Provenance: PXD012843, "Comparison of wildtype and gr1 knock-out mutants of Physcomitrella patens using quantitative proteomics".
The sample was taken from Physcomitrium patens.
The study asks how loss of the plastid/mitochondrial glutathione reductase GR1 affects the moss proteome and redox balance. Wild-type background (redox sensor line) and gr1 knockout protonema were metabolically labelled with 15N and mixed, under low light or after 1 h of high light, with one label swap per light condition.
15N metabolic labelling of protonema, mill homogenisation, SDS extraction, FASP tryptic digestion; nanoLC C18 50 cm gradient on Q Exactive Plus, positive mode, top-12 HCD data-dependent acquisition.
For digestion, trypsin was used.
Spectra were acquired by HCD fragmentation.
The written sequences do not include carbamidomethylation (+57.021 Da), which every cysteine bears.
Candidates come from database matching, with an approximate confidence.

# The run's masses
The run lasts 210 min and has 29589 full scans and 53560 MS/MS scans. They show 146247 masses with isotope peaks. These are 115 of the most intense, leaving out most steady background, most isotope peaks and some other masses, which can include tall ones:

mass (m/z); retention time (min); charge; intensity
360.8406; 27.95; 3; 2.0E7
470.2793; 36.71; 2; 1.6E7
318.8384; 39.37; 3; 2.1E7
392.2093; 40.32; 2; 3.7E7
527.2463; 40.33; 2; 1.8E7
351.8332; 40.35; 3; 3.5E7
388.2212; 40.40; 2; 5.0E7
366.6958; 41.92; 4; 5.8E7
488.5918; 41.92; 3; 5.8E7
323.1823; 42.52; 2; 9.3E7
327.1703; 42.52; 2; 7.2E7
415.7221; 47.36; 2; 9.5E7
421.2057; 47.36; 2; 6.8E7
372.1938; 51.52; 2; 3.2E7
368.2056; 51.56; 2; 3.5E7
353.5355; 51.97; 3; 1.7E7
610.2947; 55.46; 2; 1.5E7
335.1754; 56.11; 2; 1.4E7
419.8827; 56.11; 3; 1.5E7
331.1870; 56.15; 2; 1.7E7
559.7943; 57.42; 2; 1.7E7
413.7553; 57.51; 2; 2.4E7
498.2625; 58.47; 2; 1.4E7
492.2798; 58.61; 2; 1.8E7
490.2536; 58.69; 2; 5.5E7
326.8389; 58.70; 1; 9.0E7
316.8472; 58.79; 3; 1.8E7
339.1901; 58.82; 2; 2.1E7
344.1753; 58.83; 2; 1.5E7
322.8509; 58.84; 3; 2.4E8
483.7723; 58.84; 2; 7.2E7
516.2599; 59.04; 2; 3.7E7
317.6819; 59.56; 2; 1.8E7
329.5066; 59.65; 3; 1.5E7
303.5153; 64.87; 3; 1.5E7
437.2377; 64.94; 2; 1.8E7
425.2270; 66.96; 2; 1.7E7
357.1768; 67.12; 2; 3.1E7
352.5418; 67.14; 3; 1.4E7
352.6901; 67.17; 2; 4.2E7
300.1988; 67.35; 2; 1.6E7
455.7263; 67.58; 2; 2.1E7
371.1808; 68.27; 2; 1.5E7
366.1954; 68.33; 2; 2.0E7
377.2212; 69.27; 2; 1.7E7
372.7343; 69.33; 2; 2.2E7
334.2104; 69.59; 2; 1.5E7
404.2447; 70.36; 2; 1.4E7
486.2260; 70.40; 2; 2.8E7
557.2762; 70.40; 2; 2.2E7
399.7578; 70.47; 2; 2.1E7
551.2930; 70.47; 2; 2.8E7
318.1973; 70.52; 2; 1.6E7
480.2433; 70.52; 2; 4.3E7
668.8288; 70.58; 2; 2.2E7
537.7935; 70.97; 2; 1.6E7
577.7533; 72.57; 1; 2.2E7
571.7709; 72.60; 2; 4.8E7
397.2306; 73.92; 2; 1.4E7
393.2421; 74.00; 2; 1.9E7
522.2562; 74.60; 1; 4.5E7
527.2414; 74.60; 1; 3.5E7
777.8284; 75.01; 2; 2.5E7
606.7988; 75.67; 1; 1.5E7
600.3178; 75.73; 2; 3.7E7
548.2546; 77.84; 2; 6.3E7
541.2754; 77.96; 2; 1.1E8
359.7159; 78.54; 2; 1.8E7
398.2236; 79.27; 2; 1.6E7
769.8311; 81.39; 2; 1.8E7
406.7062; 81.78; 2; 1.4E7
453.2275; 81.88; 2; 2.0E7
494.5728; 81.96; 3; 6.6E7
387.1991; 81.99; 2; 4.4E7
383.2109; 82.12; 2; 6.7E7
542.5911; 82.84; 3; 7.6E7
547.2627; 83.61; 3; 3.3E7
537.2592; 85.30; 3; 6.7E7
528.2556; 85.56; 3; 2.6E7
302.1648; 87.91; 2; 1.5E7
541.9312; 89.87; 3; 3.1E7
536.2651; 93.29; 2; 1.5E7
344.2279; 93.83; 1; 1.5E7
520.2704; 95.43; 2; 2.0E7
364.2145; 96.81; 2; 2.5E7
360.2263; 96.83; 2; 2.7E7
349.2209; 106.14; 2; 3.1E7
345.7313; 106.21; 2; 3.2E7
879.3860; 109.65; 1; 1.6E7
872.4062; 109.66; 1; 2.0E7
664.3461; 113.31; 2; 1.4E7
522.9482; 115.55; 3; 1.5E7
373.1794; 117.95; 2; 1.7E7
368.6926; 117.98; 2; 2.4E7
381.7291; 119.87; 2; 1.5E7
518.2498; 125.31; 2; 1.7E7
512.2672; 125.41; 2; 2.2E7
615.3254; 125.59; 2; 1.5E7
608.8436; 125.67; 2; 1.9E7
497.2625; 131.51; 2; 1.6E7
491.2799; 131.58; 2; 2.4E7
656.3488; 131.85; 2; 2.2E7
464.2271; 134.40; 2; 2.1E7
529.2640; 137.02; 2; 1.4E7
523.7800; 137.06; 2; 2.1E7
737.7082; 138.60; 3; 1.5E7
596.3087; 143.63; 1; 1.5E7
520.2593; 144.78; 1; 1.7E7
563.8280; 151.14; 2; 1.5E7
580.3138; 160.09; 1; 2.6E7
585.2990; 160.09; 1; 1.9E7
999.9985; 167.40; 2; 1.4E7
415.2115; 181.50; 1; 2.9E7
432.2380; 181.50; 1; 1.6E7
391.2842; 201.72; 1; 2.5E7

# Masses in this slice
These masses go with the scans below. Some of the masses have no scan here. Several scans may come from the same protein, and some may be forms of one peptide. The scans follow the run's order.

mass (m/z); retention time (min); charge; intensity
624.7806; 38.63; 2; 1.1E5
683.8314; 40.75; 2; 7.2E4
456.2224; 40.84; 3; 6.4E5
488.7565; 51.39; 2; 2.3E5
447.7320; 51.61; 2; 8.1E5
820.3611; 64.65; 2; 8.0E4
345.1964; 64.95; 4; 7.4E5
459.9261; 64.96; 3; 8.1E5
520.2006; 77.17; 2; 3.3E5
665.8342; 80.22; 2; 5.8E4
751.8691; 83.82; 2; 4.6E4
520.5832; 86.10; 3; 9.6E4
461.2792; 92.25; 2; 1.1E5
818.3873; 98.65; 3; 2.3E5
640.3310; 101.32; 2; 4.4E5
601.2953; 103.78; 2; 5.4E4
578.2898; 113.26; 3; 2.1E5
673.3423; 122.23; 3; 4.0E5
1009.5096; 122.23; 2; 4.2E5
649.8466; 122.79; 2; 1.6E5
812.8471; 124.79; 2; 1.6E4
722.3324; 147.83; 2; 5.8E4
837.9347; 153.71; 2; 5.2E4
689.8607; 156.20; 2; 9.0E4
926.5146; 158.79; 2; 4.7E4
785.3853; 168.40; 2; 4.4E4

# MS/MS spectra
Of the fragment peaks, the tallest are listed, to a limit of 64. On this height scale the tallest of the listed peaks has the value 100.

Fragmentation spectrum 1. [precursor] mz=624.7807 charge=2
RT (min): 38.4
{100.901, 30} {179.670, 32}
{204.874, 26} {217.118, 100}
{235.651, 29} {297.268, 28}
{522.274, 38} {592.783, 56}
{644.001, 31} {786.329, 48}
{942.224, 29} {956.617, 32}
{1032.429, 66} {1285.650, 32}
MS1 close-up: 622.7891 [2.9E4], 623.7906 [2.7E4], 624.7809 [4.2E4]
Annotation: 217.12 = y2+; 1032.43 = b9+; 592.78 = precursor-CH4SO++; 786.33 = b7+
Potential peptides:
* AREDGEQVM[Oxidation]PT (60%)
* something else (40%)
Protein: BAHD family acyltransferase, clade V (LOC112293457, A9RLD4), if the peptide is right

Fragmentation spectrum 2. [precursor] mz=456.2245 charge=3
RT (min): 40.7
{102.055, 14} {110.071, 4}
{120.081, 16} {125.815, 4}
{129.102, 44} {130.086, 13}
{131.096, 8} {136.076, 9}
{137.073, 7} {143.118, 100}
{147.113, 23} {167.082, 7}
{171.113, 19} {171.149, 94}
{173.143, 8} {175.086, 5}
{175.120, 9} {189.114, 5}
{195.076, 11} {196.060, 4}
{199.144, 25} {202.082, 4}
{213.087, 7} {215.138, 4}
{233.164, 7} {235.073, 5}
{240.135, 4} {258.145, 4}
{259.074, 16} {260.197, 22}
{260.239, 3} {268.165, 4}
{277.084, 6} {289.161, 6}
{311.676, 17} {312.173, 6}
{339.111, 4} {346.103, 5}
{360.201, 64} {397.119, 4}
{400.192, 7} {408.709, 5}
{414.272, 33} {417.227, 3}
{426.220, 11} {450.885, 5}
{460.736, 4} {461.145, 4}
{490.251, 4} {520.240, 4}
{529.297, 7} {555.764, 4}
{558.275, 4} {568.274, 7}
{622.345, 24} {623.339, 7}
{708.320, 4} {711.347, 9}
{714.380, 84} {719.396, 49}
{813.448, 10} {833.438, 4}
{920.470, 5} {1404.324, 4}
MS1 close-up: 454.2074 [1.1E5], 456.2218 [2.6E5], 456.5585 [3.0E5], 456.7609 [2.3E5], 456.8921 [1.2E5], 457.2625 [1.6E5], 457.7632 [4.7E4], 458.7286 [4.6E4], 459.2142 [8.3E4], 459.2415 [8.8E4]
Annotation: 143.12 = a2+; 360.20 = y6++; 719.40 = y6+; 622.35 = y5+; 171.11 = b2+; 311.68 = y5++; 102.06 = imm(E); 426.22 = y3+; 175.12 = y1+; 289.16 = y2+; 920.47 = y8+; 408.71 = y7-NH3++; 110.07 = imm(H); 460.74 = y8++; 833.44 = y7+; 417.23 = y7++
Potential peptides:
* GLEM[Oxidation]SNPPVHNR (99%)
Protein: BAHD family acyltransferase, clade V (LOC112293457, A9RLD4)

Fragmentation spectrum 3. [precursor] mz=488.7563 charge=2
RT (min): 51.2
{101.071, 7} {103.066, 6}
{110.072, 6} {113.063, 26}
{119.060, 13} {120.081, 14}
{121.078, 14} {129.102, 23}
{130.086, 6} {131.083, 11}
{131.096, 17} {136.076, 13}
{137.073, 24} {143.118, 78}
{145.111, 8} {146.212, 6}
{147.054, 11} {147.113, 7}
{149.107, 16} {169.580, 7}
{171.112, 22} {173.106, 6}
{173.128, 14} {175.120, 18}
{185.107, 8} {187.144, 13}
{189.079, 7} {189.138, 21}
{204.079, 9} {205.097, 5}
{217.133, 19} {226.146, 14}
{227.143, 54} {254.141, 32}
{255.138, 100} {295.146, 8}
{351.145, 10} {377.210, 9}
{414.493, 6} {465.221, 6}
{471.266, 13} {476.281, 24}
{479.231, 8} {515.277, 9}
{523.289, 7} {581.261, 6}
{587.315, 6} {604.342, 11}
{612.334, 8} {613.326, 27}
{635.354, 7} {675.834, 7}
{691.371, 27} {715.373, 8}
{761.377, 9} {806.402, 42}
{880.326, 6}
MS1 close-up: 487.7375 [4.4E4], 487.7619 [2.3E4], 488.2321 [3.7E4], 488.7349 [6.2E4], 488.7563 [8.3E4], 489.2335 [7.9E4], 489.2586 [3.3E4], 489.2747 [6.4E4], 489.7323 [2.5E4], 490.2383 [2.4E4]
Annotation: 143.12 = a2+; 806.40 = y7+; 691.37 = y6+; 476.28 = y4+; 171.11 = b2+; 175.12 = y1+; 604.34 = y5+; 377.21 = y3+; 101.07 = imm(Q); 587.32 = y5-NH3+
Potential peptides:
* GLDSQVTTR (99%)
Protein: BAHD family acyltransferase, clade V (LOC112293457, A9RLD4)

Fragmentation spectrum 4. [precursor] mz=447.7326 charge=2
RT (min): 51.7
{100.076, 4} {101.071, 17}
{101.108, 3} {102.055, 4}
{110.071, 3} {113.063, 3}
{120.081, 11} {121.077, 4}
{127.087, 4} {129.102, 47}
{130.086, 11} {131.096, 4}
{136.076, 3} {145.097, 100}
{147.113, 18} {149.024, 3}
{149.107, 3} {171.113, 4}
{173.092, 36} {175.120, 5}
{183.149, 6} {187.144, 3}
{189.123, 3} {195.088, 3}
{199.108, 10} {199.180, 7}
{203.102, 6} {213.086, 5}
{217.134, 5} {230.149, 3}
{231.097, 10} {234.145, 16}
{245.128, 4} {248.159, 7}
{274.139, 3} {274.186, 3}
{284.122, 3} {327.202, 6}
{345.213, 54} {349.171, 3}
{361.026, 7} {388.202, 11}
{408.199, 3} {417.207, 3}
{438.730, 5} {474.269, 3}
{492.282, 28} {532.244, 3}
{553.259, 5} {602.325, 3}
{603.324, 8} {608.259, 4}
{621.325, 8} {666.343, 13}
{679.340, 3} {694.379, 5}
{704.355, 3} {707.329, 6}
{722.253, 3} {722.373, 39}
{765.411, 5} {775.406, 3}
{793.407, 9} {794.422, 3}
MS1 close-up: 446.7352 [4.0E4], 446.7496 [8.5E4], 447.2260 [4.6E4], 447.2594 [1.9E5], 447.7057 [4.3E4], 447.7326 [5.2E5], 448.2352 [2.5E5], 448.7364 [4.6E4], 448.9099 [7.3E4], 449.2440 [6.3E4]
Annotation: 145.10 = a2+; 345.21 = y3+; 129.10 = y1-H2O+; 722.37 = y6+; 173.09 = b2+; 492.28 = y4+; 147.11 = y1+; 130.09 = y1-NH3+; 120.08 = imm(F); 388.20 = y7-H2O++; 231.10 = internal TE; 199.11 = internal PT; 793.41 = y7+; 621.33 = y5+; 248.16 = y2+; 203.10 = internal TE-CO; 327.20 = y3-H2O+; 217.13 = internal FP-CO; 438.73 = precursor-H2O++; 213.09 = internal TE-H2O; 102.06 = imm(E); 171.11 = internal PT-CO; 245.13 = internal FP; 532.24 = b5-H2O+; 230.15 = y2-H2O+; 474.27 = y4-H2O+; 101.11 = imm(K); 704.36 = y6-H2O+; 274.14 = b3+; 775.41 = y7-H2O+
Potential peptides:
* TATEFPTK (99%)
Protein: Glyceraldehyde-3-phosphate dehydrogenase (LOC112283220, A0A2K1KDS4)

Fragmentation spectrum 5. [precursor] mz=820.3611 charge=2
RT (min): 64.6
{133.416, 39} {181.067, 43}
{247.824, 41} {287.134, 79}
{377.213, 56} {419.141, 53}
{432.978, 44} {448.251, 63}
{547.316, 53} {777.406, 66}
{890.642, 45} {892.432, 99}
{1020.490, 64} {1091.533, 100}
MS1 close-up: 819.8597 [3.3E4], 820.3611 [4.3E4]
Annotation: 1091.53 = y10+; 892.43 = y8+; 777.41 = y7+; 1020.49 = y9+; 448.25 = y4+; 377.21 = y3+; 547.32 = y5+; 419.14 = b4+
Potential peptides:
* DSTDEAQDETVATTR isolated at M+1 (99%)
Protein: Uncharacterized protein (LOC112279335, A0A2K1KVR2)

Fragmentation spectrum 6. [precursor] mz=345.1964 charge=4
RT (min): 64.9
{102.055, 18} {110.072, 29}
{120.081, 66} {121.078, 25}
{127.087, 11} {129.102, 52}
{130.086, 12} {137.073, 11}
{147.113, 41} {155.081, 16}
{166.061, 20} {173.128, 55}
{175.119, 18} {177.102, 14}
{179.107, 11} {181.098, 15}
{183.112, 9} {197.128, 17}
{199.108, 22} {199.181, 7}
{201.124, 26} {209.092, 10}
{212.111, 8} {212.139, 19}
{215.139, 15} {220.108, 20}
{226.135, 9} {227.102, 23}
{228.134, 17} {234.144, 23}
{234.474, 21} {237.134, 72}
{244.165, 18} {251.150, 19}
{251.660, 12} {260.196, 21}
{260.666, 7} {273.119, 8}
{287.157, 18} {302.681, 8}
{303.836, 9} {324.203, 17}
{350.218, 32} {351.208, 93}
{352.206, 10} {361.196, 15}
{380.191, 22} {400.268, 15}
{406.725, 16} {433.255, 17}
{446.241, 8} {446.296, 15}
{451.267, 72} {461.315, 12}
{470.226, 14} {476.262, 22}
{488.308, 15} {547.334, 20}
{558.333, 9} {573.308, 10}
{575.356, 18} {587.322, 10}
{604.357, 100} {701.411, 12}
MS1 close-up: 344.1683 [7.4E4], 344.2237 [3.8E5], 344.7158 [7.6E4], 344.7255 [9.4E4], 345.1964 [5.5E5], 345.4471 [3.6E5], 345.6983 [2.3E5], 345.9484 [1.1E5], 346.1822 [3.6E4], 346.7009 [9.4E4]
Annotation: 604.36 = y5+; 351.21 = y6++; 237.13 = b2+; 451.27 = b4+; 120.08 = imm(F); 129.10 = y1-H2O+; 147.11 = y1+; 350.22 = b3+; 110.07 = imm(H); 227.10 = internal PE; 199.11 = internal TP; 234.47 = y6+++; 547.33 = y4+; 251.15 = internal HI; 102.06 = imm(E); 244.17 = y2+; 197.13 = internal IT-H2O; 433.26 = b4-H2O+; 155.08 = internal PG; 406.73 = y7-H2O++; 400.27 = y3+; 215.14 = internal IT; 361.20 = internal GFR; 181.10 = internal TP-H2O; 701.41 = y6+; 130.09 = y1-NH3+; 127.09 = internal PG-CO; 209.09 = internal PE-H2O; 226.14 = b4++; 302.68 = y5++
Potential peptides:
* VHITPEPGFRPK (99%)
Protein: BAHD family acyltransferase, clade V (LOC112293457, A9RLD4)

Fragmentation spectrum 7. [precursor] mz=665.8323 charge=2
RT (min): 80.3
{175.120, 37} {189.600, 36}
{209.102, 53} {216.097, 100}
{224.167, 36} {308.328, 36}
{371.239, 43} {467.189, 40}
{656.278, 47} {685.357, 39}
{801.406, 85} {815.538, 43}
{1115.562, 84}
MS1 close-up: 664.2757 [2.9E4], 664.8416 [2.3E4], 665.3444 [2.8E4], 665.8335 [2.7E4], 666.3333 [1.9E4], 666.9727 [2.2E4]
Annotation: 216.10 = b2+; 801.41 = y7+; 1115.56 = y10+; 371.24 = y3+; 175.12 = y1+
Potential peptides:
* SQSNIDDVTPVR (90%)
Protein: F-box domain-containing protein (LOC112296067, A0A2K1IZD0)

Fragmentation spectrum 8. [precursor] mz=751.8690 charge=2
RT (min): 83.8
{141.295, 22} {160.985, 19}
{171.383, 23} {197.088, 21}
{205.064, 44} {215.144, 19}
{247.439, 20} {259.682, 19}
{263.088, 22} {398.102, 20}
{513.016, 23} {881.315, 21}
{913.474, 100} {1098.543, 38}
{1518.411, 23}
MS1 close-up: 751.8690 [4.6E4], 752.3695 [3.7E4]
Annotation: 913.47 = y8+; 205.06 = b2+; 1098.54 = y11+
Potential peptides:
* GM[Oxidation]LSGGAPLSPDTQR (60%)
* something else (40%)
Protein: AMP-dependent synthetase/ligase domain-containing protein (LOC112282782, A0A2K1KIU7), if the peptide is right

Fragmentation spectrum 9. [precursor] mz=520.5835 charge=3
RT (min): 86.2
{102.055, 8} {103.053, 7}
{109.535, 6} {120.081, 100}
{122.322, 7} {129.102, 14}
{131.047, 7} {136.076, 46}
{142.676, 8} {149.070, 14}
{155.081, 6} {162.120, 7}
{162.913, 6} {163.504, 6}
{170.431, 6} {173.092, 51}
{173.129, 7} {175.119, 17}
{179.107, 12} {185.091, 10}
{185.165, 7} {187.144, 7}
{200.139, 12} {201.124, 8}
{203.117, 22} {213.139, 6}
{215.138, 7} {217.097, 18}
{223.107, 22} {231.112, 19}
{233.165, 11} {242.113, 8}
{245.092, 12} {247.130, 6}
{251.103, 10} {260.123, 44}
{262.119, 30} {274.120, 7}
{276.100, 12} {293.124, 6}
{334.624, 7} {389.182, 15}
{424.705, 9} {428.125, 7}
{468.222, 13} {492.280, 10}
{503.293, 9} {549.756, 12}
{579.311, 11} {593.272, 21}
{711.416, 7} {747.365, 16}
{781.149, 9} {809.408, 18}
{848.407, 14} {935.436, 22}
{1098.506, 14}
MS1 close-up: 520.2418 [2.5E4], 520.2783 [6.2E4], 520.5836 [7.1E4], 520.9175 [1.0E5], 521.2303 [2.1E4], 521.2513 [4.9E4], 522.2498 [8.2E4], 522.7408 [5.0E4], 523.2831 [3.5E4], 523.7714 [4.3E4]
Annotation: 120.08 = imm(F); 136.08 = imm(Y); 262.12 = b2+; 935.44 = y8+; 593.27 = y10++; 175.12 = y1+; 747.37 = y6+; 848.41 = y7+; 1098.51 = y9+; 468.22 = y8++; 549.76 = y9++; 245.09 = b2-NH3+; 503.29 = y4+; 424.71 = y7++; 102.06 = imm(E)
Potential peptides:
* FNLSYSTEDEAKR (99%)
Protein: threonine--tRNA ligase (LOC112273352, A9U0D5)

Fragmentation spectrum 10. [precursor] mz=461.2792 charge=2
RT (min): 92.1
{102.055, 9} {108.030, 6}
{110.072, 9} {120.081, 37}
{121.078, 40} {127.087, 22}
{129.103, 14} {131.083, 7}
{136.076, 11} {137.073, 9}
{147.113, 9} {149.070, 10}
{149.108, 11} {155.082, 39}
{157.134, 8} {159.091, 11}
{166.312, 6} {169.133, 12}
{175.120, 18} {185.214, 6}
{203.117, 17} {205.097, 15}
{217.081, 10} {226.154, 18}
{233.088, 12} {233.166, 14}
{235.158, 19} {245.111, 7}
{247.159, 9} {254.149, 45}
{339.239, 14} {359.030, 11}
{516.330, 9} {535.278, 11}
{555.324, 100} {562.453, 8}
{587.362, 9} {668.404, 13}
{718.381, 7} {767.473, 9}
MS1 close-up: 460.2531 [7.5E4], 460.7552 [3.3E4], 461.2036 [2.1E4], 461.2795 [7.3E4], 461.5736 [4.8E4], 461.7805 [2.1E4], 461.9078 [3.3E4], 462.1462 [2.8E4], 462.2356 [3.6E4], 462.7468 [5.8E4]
Annotation: 555.32 = y5+; 254.15 = b3+; 155.08 = b2+; 127.09 = a2+; 175.12 = y1+; 226.15 = a3+; 668.40 = y6+; 137.07 = b2-H2O+; 767.47 = y7+
Potential peptides:
* GPVIPSPVR (95%)
Protein: Uroporphyrinogen decarboxylase (LOC112290427, A0A2K1JLF0)

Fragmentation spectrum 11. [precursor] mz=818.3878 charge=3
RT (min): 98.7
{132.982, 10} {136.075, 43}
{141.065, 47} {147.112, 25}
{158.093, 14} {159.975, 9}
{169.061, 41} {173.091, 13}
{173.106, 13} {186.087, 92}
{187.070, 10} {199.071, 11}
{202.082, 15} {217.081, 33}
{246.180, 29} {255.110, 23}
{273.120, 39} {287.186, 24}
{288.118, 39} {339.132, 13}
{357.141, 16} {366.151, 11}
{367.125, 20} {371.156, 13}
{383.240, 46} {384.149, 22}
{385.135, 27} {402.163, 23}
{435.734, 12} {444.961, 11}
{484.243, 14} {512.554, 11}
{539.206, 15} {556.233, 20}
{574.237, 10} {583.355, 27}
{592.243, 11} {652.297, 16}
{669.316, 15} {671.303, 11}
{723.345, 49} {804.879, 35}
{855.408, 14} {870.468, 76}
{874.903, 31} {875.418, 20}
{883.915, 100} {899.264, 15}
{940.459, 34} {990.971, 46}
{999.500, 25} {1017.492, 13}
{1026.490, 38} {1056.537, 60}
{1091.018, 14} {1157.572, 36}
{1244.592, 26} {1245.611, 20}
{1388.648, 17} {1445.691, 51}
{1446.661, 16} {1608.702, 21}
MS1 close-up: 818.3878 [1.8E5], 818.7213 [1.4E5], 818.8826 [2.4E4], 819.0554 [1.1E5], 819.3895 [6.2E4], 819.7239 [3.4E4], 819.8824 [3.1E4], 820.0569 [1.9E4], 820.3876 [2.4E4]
Annotation: 883.92 = y18++; 186.09 = b2+; 870.47 = y8+; 1056.54 = y10+; 1445.69 = y15+; 723.35 = y15++; 383.24 = y3+; 990.97 = y20++; 136.08 = imm(Y); 169.06 = b2-NH3+; 288.12 = internal SEA; 273.12 = b3+; 1026.49 = y21++; 1157.57 = y11+; 804.88 = y16++; 940.46 = y19++; 217.08 = internal SE; 874.90 = y18-H2O++; 246.18 = y2+; 583.36 = y5+; 385.14 = b4-NH3+; 1244.59 = y12+; 147.11 = y1+; 999.50 = y9+; 402.16 = b4+; 255.11 = b3-H2O+; 384.15 = b4-H2O+; 556.23 = b6-H2O+; 1388.65 = y14+; 669.32 = b7-H2O+; 202.08 = internal NS; 1091.02 = y22++; 158.09 = a2+; 855.41 = y17++; 173.09 = internal AT; 1017.49 = y21-H2O++; 435.73 = y8++; 199.07 = internal SE-H2O; 187.07 = internal GE; 574.24 = b6+
Potential peptides:
* ANSEATLGTYGGSSTGEGTESLHVK (99%)
Protein: Fructose-bisphosphate aldolase (LOC112292683, A9SQI1)

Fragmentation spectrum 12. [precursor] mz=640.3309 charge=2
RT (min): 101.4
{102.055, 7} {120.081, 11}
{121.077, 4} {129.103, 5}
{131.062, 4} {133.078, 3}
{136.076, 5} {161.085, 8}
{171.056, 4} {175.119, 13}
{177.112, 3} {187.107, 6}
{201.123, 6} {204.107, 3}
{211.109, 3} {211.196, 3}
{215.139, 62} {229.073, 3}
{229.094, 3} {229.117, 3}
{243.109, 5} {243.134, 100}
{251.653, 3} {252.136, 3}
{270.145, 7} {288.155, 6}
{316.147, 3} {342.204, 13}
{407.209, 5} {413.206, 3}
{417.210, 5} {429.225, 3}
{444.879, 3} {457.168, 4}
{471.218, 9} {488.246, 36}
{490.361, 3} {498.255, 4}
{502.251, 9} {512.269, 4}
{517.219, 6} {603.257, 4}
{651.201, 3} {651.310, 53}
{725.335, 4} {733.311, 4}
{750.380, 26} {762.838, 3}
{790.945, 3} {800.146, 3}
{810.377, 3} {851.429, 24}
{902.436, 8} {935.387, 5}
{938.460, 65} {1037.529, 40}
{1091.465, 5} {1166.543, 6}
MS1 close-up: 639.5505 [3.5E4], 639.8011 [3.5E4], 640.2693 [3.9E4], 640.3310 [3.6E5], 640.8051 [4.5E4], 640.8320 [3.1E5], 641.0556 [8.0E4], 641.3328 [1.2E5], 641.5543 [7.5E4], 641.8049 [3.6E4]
Annotation: 243.13 = b2+; 938.46 = y8+; 215.14 = a2+; 651.31 = y5+; 1037.53 = y9+; 488.25 = y4+; 750.38 = y6+; 851.43 = y7+; 342.20 = b3+; 175.12 = y1+; 471.22 = y4-NH3+; 102.06 = imm(E); 270.15 = internal VST-H2O; 187.11 = internal VS; 288.16 = internal VST; 201.12 = internal TV; 136.08 = imm(Y); 417.21 = y7-H2O++; 512.27 = b5-H2O+; 211.11 = internal EV-H2O; 229.12 = internal EV
Potential peptides:
* LEVSTVYPSER (99%)
Protein: BAHD family acyltransferase, clade V (LOC112293457, A9RLD4)

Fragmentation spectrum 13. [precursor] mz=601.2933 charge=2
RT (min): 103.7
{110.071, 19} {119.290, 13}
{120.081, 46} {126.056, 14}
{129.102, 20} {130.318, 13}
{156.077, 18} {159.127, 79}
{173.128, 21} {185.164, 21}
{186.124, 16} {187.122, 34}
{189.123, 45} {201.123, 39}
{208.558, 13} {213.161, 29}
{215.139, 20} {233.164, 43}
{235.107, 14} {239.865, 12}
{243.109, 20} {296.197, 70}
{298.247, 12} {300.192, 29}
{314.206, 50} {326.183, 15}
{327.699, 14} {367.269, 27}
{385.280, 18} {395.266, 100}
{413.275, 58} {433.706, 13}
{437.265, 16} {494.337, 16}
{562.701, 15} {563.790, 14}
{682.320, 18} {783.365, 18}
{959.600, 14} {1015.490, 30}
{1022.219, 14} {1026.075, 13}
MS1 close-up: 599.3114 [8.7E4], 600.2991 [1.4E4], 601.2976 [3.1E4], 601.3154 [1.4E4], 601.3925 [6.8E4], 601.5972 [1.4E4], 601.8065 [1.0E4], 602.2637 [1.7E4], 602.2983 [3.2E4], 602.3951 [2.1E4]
Annotation: nothing assigned
Potential peptides: no peptide assigned

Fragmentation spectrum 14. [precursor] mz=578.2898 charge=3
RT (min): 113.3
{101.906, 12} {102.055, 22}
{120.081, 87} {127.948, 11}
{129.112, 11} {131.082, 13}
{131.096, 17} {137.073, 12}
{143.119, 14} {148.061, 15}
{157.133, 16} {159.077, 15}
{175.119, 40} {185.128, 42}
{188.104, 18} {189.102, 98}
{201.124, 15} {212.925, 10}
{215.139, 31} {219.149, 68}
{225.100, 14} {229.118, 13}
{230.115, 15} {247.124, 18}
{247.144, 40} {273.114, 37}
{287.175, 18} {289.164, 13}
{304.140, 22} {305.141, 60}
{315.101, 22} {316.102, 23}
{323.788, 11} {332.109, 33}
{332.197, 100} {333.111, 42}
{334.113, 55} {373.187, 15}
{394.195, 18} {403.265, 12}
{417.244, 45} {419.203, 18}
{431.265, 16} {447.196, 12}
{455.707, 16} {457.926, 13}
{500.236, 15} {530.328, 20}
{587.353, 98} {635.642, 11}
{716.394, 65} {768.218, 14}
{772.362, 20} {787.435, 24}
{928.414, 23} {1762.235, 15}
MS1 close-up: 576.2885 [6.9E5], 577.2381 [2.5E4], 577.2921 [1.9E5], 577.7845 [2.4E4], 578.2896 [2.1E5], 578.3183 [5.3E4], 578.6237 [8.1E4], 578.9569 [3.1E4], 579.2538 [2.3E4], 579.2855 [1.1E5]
Annotation: 587.35 = y5+; 120.08 = imm(F); 716.39 = y6+; 417.24 = y3+; 175.12 = y1+; 215.14 = b2+; 787.44 = y7+; 928.41 = b9-H2O+; 102.06 = imm(E); 772.36 = b7+; 530.33 = y4+; 500.24 = b10-H2O++; 129.11 = imm(R)
Potential peptides:
* ITSHFGESSAEGLLER (99%)
Protein: Aspartyl aminopeptidase (LOC112286821, A0A2K1K2L2)

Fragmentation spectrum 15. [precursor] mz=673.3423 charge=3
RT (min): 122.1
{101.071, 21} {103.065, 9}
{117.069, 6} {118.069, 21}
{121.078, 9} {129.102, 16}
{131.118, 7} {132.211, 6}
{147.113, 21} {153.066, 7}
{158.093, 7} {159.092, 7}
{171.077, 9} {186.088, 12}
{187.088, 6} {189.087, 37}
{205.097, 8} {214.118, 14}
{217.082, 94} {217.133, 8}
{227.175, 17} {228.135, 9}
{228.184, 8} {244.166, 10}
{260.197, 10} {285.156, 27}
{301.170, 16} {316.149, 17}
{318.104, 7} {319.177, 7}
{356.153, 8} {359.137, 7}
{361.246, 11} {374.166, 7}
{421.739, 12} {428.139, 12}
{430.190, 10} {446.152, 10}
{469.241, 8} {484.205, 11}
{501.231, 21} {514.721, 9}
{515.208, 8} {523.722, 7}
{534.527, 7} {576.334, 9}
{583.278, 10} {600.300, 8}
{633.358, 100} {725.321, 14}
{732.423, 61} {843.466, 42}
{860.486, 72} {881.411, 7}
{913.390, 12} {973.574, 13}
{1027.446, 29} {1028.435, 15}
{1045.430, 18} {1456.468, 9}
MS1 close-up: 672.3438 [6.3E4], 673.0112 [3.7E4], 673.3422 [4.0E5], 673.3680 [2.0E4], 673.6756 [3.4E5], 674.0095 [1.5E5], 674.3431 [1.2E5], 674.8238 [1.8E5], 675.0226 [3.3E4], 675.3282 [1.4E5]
Annotation: 633.36 = y6+; 217.08 = b2+; 860.49 = y8+; 732.42 = y7+; 843.47 = y8-NH3+; 189.09 = a2+; 1027.45 = b10-H2O+; 285.16 = internal VNA; 501.23 = b5+; 101.07 = imm(Q); 147.11 = y1+; 1045.43 = b10+; 316.15 = b3+; 129.10 = y1-H2O+; 214.12 = internal VN; 973.57 = y9+; 421.74 = y8-H2O++; 186.09 = internal NA; 361.25 = y3+; 484.21 = b5-NH3+; 446.15 = internal DDNT; 260.20 = y2+; 583.28 = b6-NH3+; 430.19 = b4+; 576.33 = y5+; 228.14 = internal QV; 600.30 = b6+; 158.09 = internal NA-CO; 374.17 = internal GSQT
Potential peptides:
* SEVNAVDDNTLQVGSQTIK (99%)
Protein: Glyceraldehyde-3-phosphate dehydrogenase (LOC112283220, A0A2K1KDS4)

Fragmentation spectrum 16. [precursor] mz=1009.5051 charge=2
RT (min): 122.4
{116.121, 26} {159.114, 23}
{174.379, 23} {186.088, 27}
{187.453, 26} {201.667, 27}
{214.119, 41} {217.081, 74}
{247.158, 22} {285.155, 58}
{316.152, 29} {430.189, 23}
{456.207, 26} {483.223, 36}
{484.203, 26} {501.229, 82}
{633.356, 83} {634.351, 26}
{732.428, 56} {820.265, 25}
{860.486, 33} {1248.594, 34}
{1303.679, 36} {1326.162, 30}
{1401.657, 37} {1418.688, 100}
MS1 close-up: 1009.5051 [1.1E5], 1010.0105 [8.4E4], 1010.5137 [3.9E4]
The same neutral mass as scan 15, at another charge and at about the same time. Shared peaks include scan 15's b2+, b3+, b4+, b5+, y6+, y7+ and y8+.
Annotation: 1418.69 = y13+; 633.36 = y6+; 501.23 = b5+; 217.08 = b2+; 285.16 = internal VNA; 732.43 = y7+; 214.12 = internal VN; 1303.68 = y12+; 483.22 = b5-H2O+; 860.49 = y8+; 316.15 = b3+; 186.09 = internal NA; 484.20 = b5-NH3+; 430.19 = b4+
Potential peptides:
* SEVNAVDDNTLQVGSQTIK (99%)
Protein: Glyceraldehyde-3-phosphate dehydrogenase (LOC112283220, A0A2K1KDS4)

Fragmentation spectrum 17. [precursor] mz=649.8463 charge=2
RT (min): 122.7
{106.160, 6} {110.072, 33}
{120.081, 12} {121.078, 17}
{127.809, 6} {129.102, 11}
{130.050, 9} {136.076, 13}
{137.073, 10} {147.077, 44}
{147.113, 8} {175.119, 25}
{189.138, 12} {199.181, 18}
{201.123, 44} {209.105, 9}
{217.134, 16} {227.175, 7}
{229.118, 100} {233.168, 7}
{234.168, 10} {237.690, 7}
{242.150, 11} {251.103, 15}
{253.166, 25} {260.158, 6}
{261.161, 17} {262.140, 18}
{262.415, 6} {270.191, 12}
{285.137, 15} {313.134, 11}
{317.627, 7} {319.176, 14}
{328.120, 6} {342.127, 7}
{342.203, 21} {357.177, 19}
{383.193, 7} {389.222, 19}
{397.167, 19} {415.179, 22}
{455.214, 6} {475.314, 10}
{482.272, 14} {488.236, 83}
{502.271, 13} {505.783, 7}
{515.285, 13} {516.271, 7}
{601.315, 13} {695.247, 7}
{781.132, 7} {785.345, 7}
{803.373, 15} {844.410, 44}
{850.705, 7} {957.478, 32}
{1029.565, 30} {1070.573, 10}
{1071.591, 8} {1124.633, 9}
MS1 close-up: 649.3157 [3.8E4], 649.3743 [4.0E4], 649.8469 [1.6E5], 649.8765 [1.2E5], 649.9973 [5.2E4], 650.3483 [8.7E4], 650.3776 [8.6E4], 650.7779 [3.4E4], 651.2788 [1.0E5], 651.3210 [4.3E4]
Annotation: 229.12 = b2+; 488.24 = y4+; 201.12 = a2+; 844.41 = y7+; 342.20 = b3+; 357.18 = internal INE; 262.14 = y2+; 601.32 = y5+; 129.10 = y1-H2O+; 1070.57 = y9+; 147.11 = y1+; 342.13 = internal PED; 455.21 = internal LPED
Potential peptides:
* VEIINELPEDK (99%)
Protein: threonine--tRNA ligase (LOC112273352, A9U0D5)

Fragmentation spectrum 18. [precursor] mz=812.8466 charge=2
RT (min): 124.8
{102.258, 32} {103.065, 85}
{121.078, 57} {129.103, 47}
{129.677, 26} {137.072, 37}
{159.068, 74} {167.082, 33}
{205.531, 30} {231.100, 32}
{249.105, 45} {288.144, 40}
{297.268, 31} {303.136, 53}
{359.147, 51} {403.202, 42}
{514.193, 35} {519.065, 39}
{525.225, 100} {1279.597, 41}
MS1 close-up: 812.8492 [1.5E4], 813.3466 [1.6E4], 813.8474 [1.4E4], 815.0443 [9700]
Annotation: nothing assigned
Potential peptides: unassigned

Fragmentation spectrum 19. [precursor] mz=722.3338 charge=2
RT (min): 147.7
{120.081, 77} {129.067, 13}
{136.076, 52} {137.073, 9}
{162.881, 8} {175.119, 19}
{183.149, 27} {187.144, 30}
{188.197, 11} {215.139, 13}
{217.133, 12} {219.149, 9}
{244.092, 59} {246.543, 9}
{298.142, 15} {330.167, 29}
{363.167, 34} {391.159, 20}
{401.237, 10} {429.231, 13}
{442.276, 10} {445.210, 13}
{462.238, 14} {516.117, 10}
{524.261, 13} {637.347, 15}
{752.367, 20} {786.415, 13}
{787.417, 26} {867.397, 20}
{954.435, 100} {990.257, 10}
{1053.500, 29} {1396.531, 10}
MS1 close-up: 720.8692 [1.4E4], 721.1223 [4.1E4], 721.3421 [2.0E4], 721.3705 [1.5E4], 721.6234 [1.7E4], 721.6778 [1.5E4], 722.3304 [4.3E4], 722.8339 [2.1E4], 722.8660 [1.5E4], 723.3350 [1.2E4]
Annotation: 954.44 = y7+; 120.08 = imm(F); 244.09 = b3+; 136.08 = imm(Y); 363.17 = a4+; 1053.50 = y8+; 391.16 = b4+; 752.37 = y5+; 867.40 = y6+; 175.12 = y1+; 637.35 = y4+; 524.26 = y3+; 129.07 = b2+
Potential peptides:
* AGDFVSDDIWYR (99%)
Protein: AP-2 complex subunit alpha (LOC112294654, A0A2K1J2X9)

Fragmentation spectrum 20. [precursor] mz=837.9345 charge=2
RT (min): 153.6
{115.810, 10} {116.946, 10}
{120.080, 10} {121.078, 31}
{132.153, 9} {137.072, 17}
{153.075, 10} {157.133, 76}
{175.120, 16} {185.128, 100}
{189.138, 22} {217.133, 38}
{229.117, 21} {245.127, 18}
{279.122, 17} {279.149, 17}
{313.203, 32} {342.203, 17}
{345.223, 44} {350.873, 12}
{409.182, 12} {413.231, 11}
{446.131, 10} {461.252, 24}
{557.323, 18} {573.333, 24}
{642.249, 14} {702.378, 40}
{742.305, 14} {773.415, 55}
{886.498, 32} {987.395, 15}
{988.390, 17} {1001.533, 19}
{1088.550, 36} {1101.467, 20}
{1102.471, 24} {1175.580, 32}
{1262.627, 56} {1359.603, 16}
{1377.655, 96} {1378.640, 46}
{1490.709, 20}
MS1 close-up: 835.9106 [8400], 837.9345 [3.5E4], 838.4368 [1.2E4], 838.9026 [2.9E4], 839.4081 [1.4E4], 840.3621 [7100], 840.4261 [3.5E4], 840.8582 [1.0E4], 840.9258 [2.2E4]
Annotation: 185.13 = b2+; 1377.66 = y13+; 157.13 = a2+; 1262.63 = y12+; 773.42 = y7+; 345.22 = y3+; 702.38 = y6+; 1088.55 = y10+; 1175.58 = y11+; 886.50 = y8+; 573.33 = y5+; 229.12 = internal ID; 1490.71 = y14+; 1001.53 = y9+; 342.20 = internal LID; 175.12 = y1+
Potential peptides:
* ALIDSSSDLAEEVGIR (99%)
Protein: Aspartyl aminopeptidase (LOC112286821, A0A2K1K2L2)

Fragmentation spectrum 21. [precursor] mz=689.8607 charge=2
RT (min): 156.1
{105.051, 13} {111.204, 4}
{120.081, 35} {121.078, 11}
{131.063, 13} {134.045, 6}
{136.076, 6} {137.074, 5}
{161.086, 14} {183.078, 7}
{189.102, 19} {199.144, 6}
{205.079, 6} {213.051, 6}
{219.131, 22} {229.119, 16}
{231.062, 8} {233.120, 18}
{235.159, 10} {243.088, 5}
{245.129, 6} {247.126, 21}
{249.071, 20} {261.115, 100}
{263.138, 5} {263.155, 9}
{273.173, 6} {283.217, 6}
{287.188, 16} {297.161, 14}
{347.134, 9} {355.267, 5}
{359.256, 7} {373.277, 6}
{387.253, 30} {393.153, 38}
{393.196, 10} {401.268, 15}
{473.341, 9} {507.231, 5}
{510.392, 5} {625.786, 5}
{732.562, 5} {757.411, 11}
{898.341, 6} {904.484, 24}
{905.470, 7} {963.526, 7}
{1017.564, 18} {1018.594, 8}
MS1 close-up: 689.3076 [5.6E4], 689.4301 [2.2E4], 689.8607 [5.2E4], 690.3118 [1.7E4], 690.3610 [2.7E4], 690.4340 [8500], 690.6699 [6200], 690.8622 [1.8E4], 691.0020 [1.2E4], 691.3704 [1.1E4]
Annotation: 120.08 = imm(F); 904.48 = b8+; 249.07 = y2+; 1017.56 = b9+; 757.41 = b7+; 231.06 = y2-H2O+; 134.05 = y1+; 355.27 = b3+
Potential peptides:
* KLISDAEFLLDD (99%)
Protein: BAHD family acyltransferase, clade V (LOC112293457, A9RLD4)

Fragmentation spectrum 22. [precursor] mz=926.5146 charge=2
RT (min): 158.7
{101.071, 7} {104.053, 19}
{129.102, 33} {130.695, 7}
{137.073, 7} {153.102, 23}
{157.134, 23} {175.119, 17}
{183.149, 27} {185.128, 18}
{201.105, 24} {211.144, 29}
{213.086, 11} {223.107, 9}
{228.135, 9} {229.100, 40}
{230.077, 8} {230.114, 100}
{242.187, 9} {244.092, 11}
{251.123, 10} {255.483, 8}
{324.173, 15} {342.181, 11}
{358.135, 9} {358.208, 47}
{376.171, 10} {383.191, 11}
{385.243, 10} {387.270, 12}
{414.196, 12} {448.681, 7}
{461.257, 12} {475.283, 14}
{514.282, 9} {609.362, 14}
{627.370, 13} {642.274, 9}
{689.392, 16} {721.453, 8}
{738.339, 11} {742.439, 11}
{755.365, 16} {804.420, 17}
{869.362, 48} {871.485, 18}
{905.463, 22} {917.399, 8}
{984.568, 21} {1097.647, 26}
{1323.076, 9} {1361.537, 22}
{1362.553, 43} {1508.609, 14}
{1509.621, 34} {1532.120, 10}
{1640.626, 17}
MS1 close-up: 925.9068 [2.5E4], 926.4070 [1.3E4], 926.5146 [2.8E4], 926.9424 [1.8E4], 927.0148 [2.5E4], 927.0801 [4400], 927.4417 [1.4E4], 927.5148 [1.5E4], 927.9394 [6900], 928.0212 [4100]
Annotation: 230.11 = y2+; 358.21 = y3+; 1097.65 = y10+; 157.13 = a2+; 984.57 = y9+; 871.49 = y8+; 185.13 = b2+; 755.37 = b7+; 414.20 = b4+; 742.44 = y7+; 738.34 = b7-NH3+; 213.09 = y2-NH3+; 385.24 = internal GTLL; 358.14 = internal NDQ; 101.07 = imm(Q)
Potential peptides:
* ALNDQNVLLEGTLLKPN (99%)
Protein: Fructose-bisphosphate aldolase (LOC112292683, A9SQI1)

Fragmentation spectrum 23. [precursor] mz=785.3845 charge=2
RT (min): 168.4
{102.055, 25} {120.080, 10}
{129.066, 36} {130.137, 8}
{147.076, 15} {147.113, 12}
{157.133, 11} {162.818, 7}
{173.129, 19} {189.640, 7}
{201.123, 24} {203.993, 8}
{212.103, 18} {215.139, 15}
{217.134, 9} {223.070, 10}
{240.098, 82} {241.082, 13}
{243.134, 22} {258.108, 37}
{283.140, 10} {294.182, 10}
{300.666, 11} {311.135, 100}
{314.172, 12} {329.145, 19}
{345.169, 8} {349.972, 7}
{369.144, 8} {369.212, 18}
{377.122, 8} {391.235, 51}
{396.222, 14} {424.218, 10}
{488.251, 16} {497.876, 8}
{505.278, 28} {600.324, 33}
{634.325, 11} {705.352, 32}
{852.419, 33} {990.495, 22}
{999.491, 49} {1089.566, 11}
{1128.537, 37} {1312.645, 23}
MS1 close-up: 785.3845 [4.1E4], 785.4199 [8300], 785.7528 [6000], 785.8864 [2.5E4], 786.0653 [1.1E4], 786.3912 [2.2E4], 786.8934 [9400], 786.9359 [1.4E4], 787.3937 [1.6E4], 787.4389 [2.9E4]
Annotation: 311.14 = b3-H2O+; 240.10 = b2-H2O+; 391.24 = y3+; 999.49 = y8+; 258.11 = b2+; 1128.54 = y9+; 852.42 = y7+; 705.35 = y6+; 505.28 = y4+; 102.06 = a1+; 1312.65 = y11+; 243.13 = internal LE; 329.15 = b3+; 212.10 = internal NP; 488.25 = y4-NH3+; 215.14 = internal LE-CO; 241.08 = b2-NH3+; 314.17 = internal ALE; 147.11 = y1+; 634.33 = y5+; 424.22 = b4-H2O+; 120.08 = imm(F); 294.18 = y2+
Potential peptides:
* EQALEFFAENPFK (99%)
Protein: threonine--tRNA ligase (LOC112273352, A9U0D5)

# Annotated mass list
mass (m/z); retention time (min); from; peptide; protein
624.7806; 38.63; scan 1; AREDGEQVM[Oxidation]PT (uncertain); BAHD family acyltransferase, clade V (A9RLD4), if the peptide is right
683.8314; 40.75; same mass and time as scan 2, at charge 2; GLEM[Oxidation]SNPPVHNR; BAHD family acyltransferase, clade V (A9RLD4)
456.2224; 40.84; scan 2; GLEM[Oxidation]SNPPVHNR; BAHD family acyltransferase, clade V (A9RLD4)
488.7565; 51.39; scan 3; GLDSQVTTR; BAHD family acyltransferase, clade V (A9RLD4)
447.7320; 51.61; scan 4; TATEFPTK; Glyceraldehyde-3-phosphate dehydrogenase (A0A2K1KDS4)
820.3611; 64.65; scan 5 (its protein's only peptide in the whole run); DSTDEAQDETVATTR isolated at M+1; Uncharacterized protein (A0A2K1KVR2) (rests on one peptide)
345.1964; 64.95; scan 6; VHITPEPGFRPK; BAHD family acyltransferase, clade V (A9RLD4)
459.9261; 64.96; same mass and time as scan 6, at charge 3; VHITPEPGFRPK; BAHD family acyltransferase, clade V (A9RLD4)
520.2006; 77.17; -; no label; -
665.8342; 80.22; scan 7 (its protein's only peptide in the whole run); SQSNIDDVTPVR; F-box domain-containing protein (A0A2K1IZD0) (rests on one peptide)
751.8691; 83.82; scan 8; GM[Oxidation]LSGGAPLSPDTQR (uncertain); AMP-dependent synthetase/ligase domain-containing protein (A0A2K1KIU7), if the peptide is right
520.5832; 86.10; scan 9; FNLSYSTEDEAKR; threonine--tRNA ligase (A9U0D5)
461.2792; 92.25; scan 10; GPVIPSPVR; Uroporphyrinogen decarboxylase (A0A2K1JLF0)
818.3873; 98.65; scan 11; ANSEATLGTYGGSSTGEGTESLHVK; Fructose-bisphosphate aldolase (A9SQI1)
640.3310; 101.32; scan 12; LEVSTVYPSER; BAHD family acyltransferase, clade V (A9RLD4)
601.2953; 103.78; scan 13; no label; -
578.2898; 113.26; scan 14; ITSHFGESSAEGLLER; Aspartyl aminopeptidase (A0A2K1K2L2)
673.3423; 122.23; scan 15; SEVNAVDDNTLQVGSQTIK; Glyceraldehyde-3-phosphate dehydrogenase (A0A2K1KDS4)
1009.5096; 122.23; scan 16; SEVNAVDDNTLQVGSQTIK; Glyceraldehyde-3-phosphate dehydrogenase (A0A2K1KDS4)
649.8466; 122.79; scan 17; VEIINELPEDK; threonine--tRNA ligase (A9U0D5)
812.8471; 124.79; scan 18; no label; -
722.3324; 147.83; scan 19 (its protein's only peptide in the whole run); AGDFVSDDIWYR; AP-2 complex subunit alpha (A0A2K1J2X9) (rests on one peptide)
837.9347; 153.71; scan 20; ALIDSSSDLAEEVGIR; Aspartyl aminopeptidase (A0A2K1K2L2)
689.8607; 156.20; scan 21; KLISDAEFLLDD; BAHD family acyltransferase, clade V (A9RLD4)
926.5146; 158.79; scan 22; ALNDQNVLLEGTLLKPN; Fructose-bisphosphate aldolase (A9SQI1)
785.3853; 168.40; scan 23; EQALEFFAENPFK; threonine--tRNA ligase (A9U0D5)

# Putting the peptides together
- Scans 2, 3, 6, 12 and 21: 5 peptides of BAHD family acyltransferase, clade V (LOC112293457, A9RLD4). These scans cover residues 6-16, 176-187, 192-203, 267-275 and 422-433 of its 433 residues. Scan 1 may belong here too.
- Scans 4, 15 and 16: 2 peptides of Glyceraldehyde-3-phosphate dehydrogenase (LOC112283220, A0A2K1KDS4). These scans cover residues 77-84 and 148-166 of its 430 residues.
- Scans 9, 17 and 23: 3 peptides of threonine--tRNA ligase (LOC112273352, A9U0D5). These scans cover residues 194-217 and 541-553 of its 685 residues.
- Scans 11 and 22: 2 peptides of Fructose-bisphosphate aldolase (LOC112292683, A9SQI1). These scans cover residues 211-227 and 328-352 of its 356 residues.
- Scans 14 and 20: 2 peptides of Aspartyl aminopeptidase (LOC112286821, A0A2K1K2L2). These scans cover residues 274-289 and 319-334 of its 476 residues.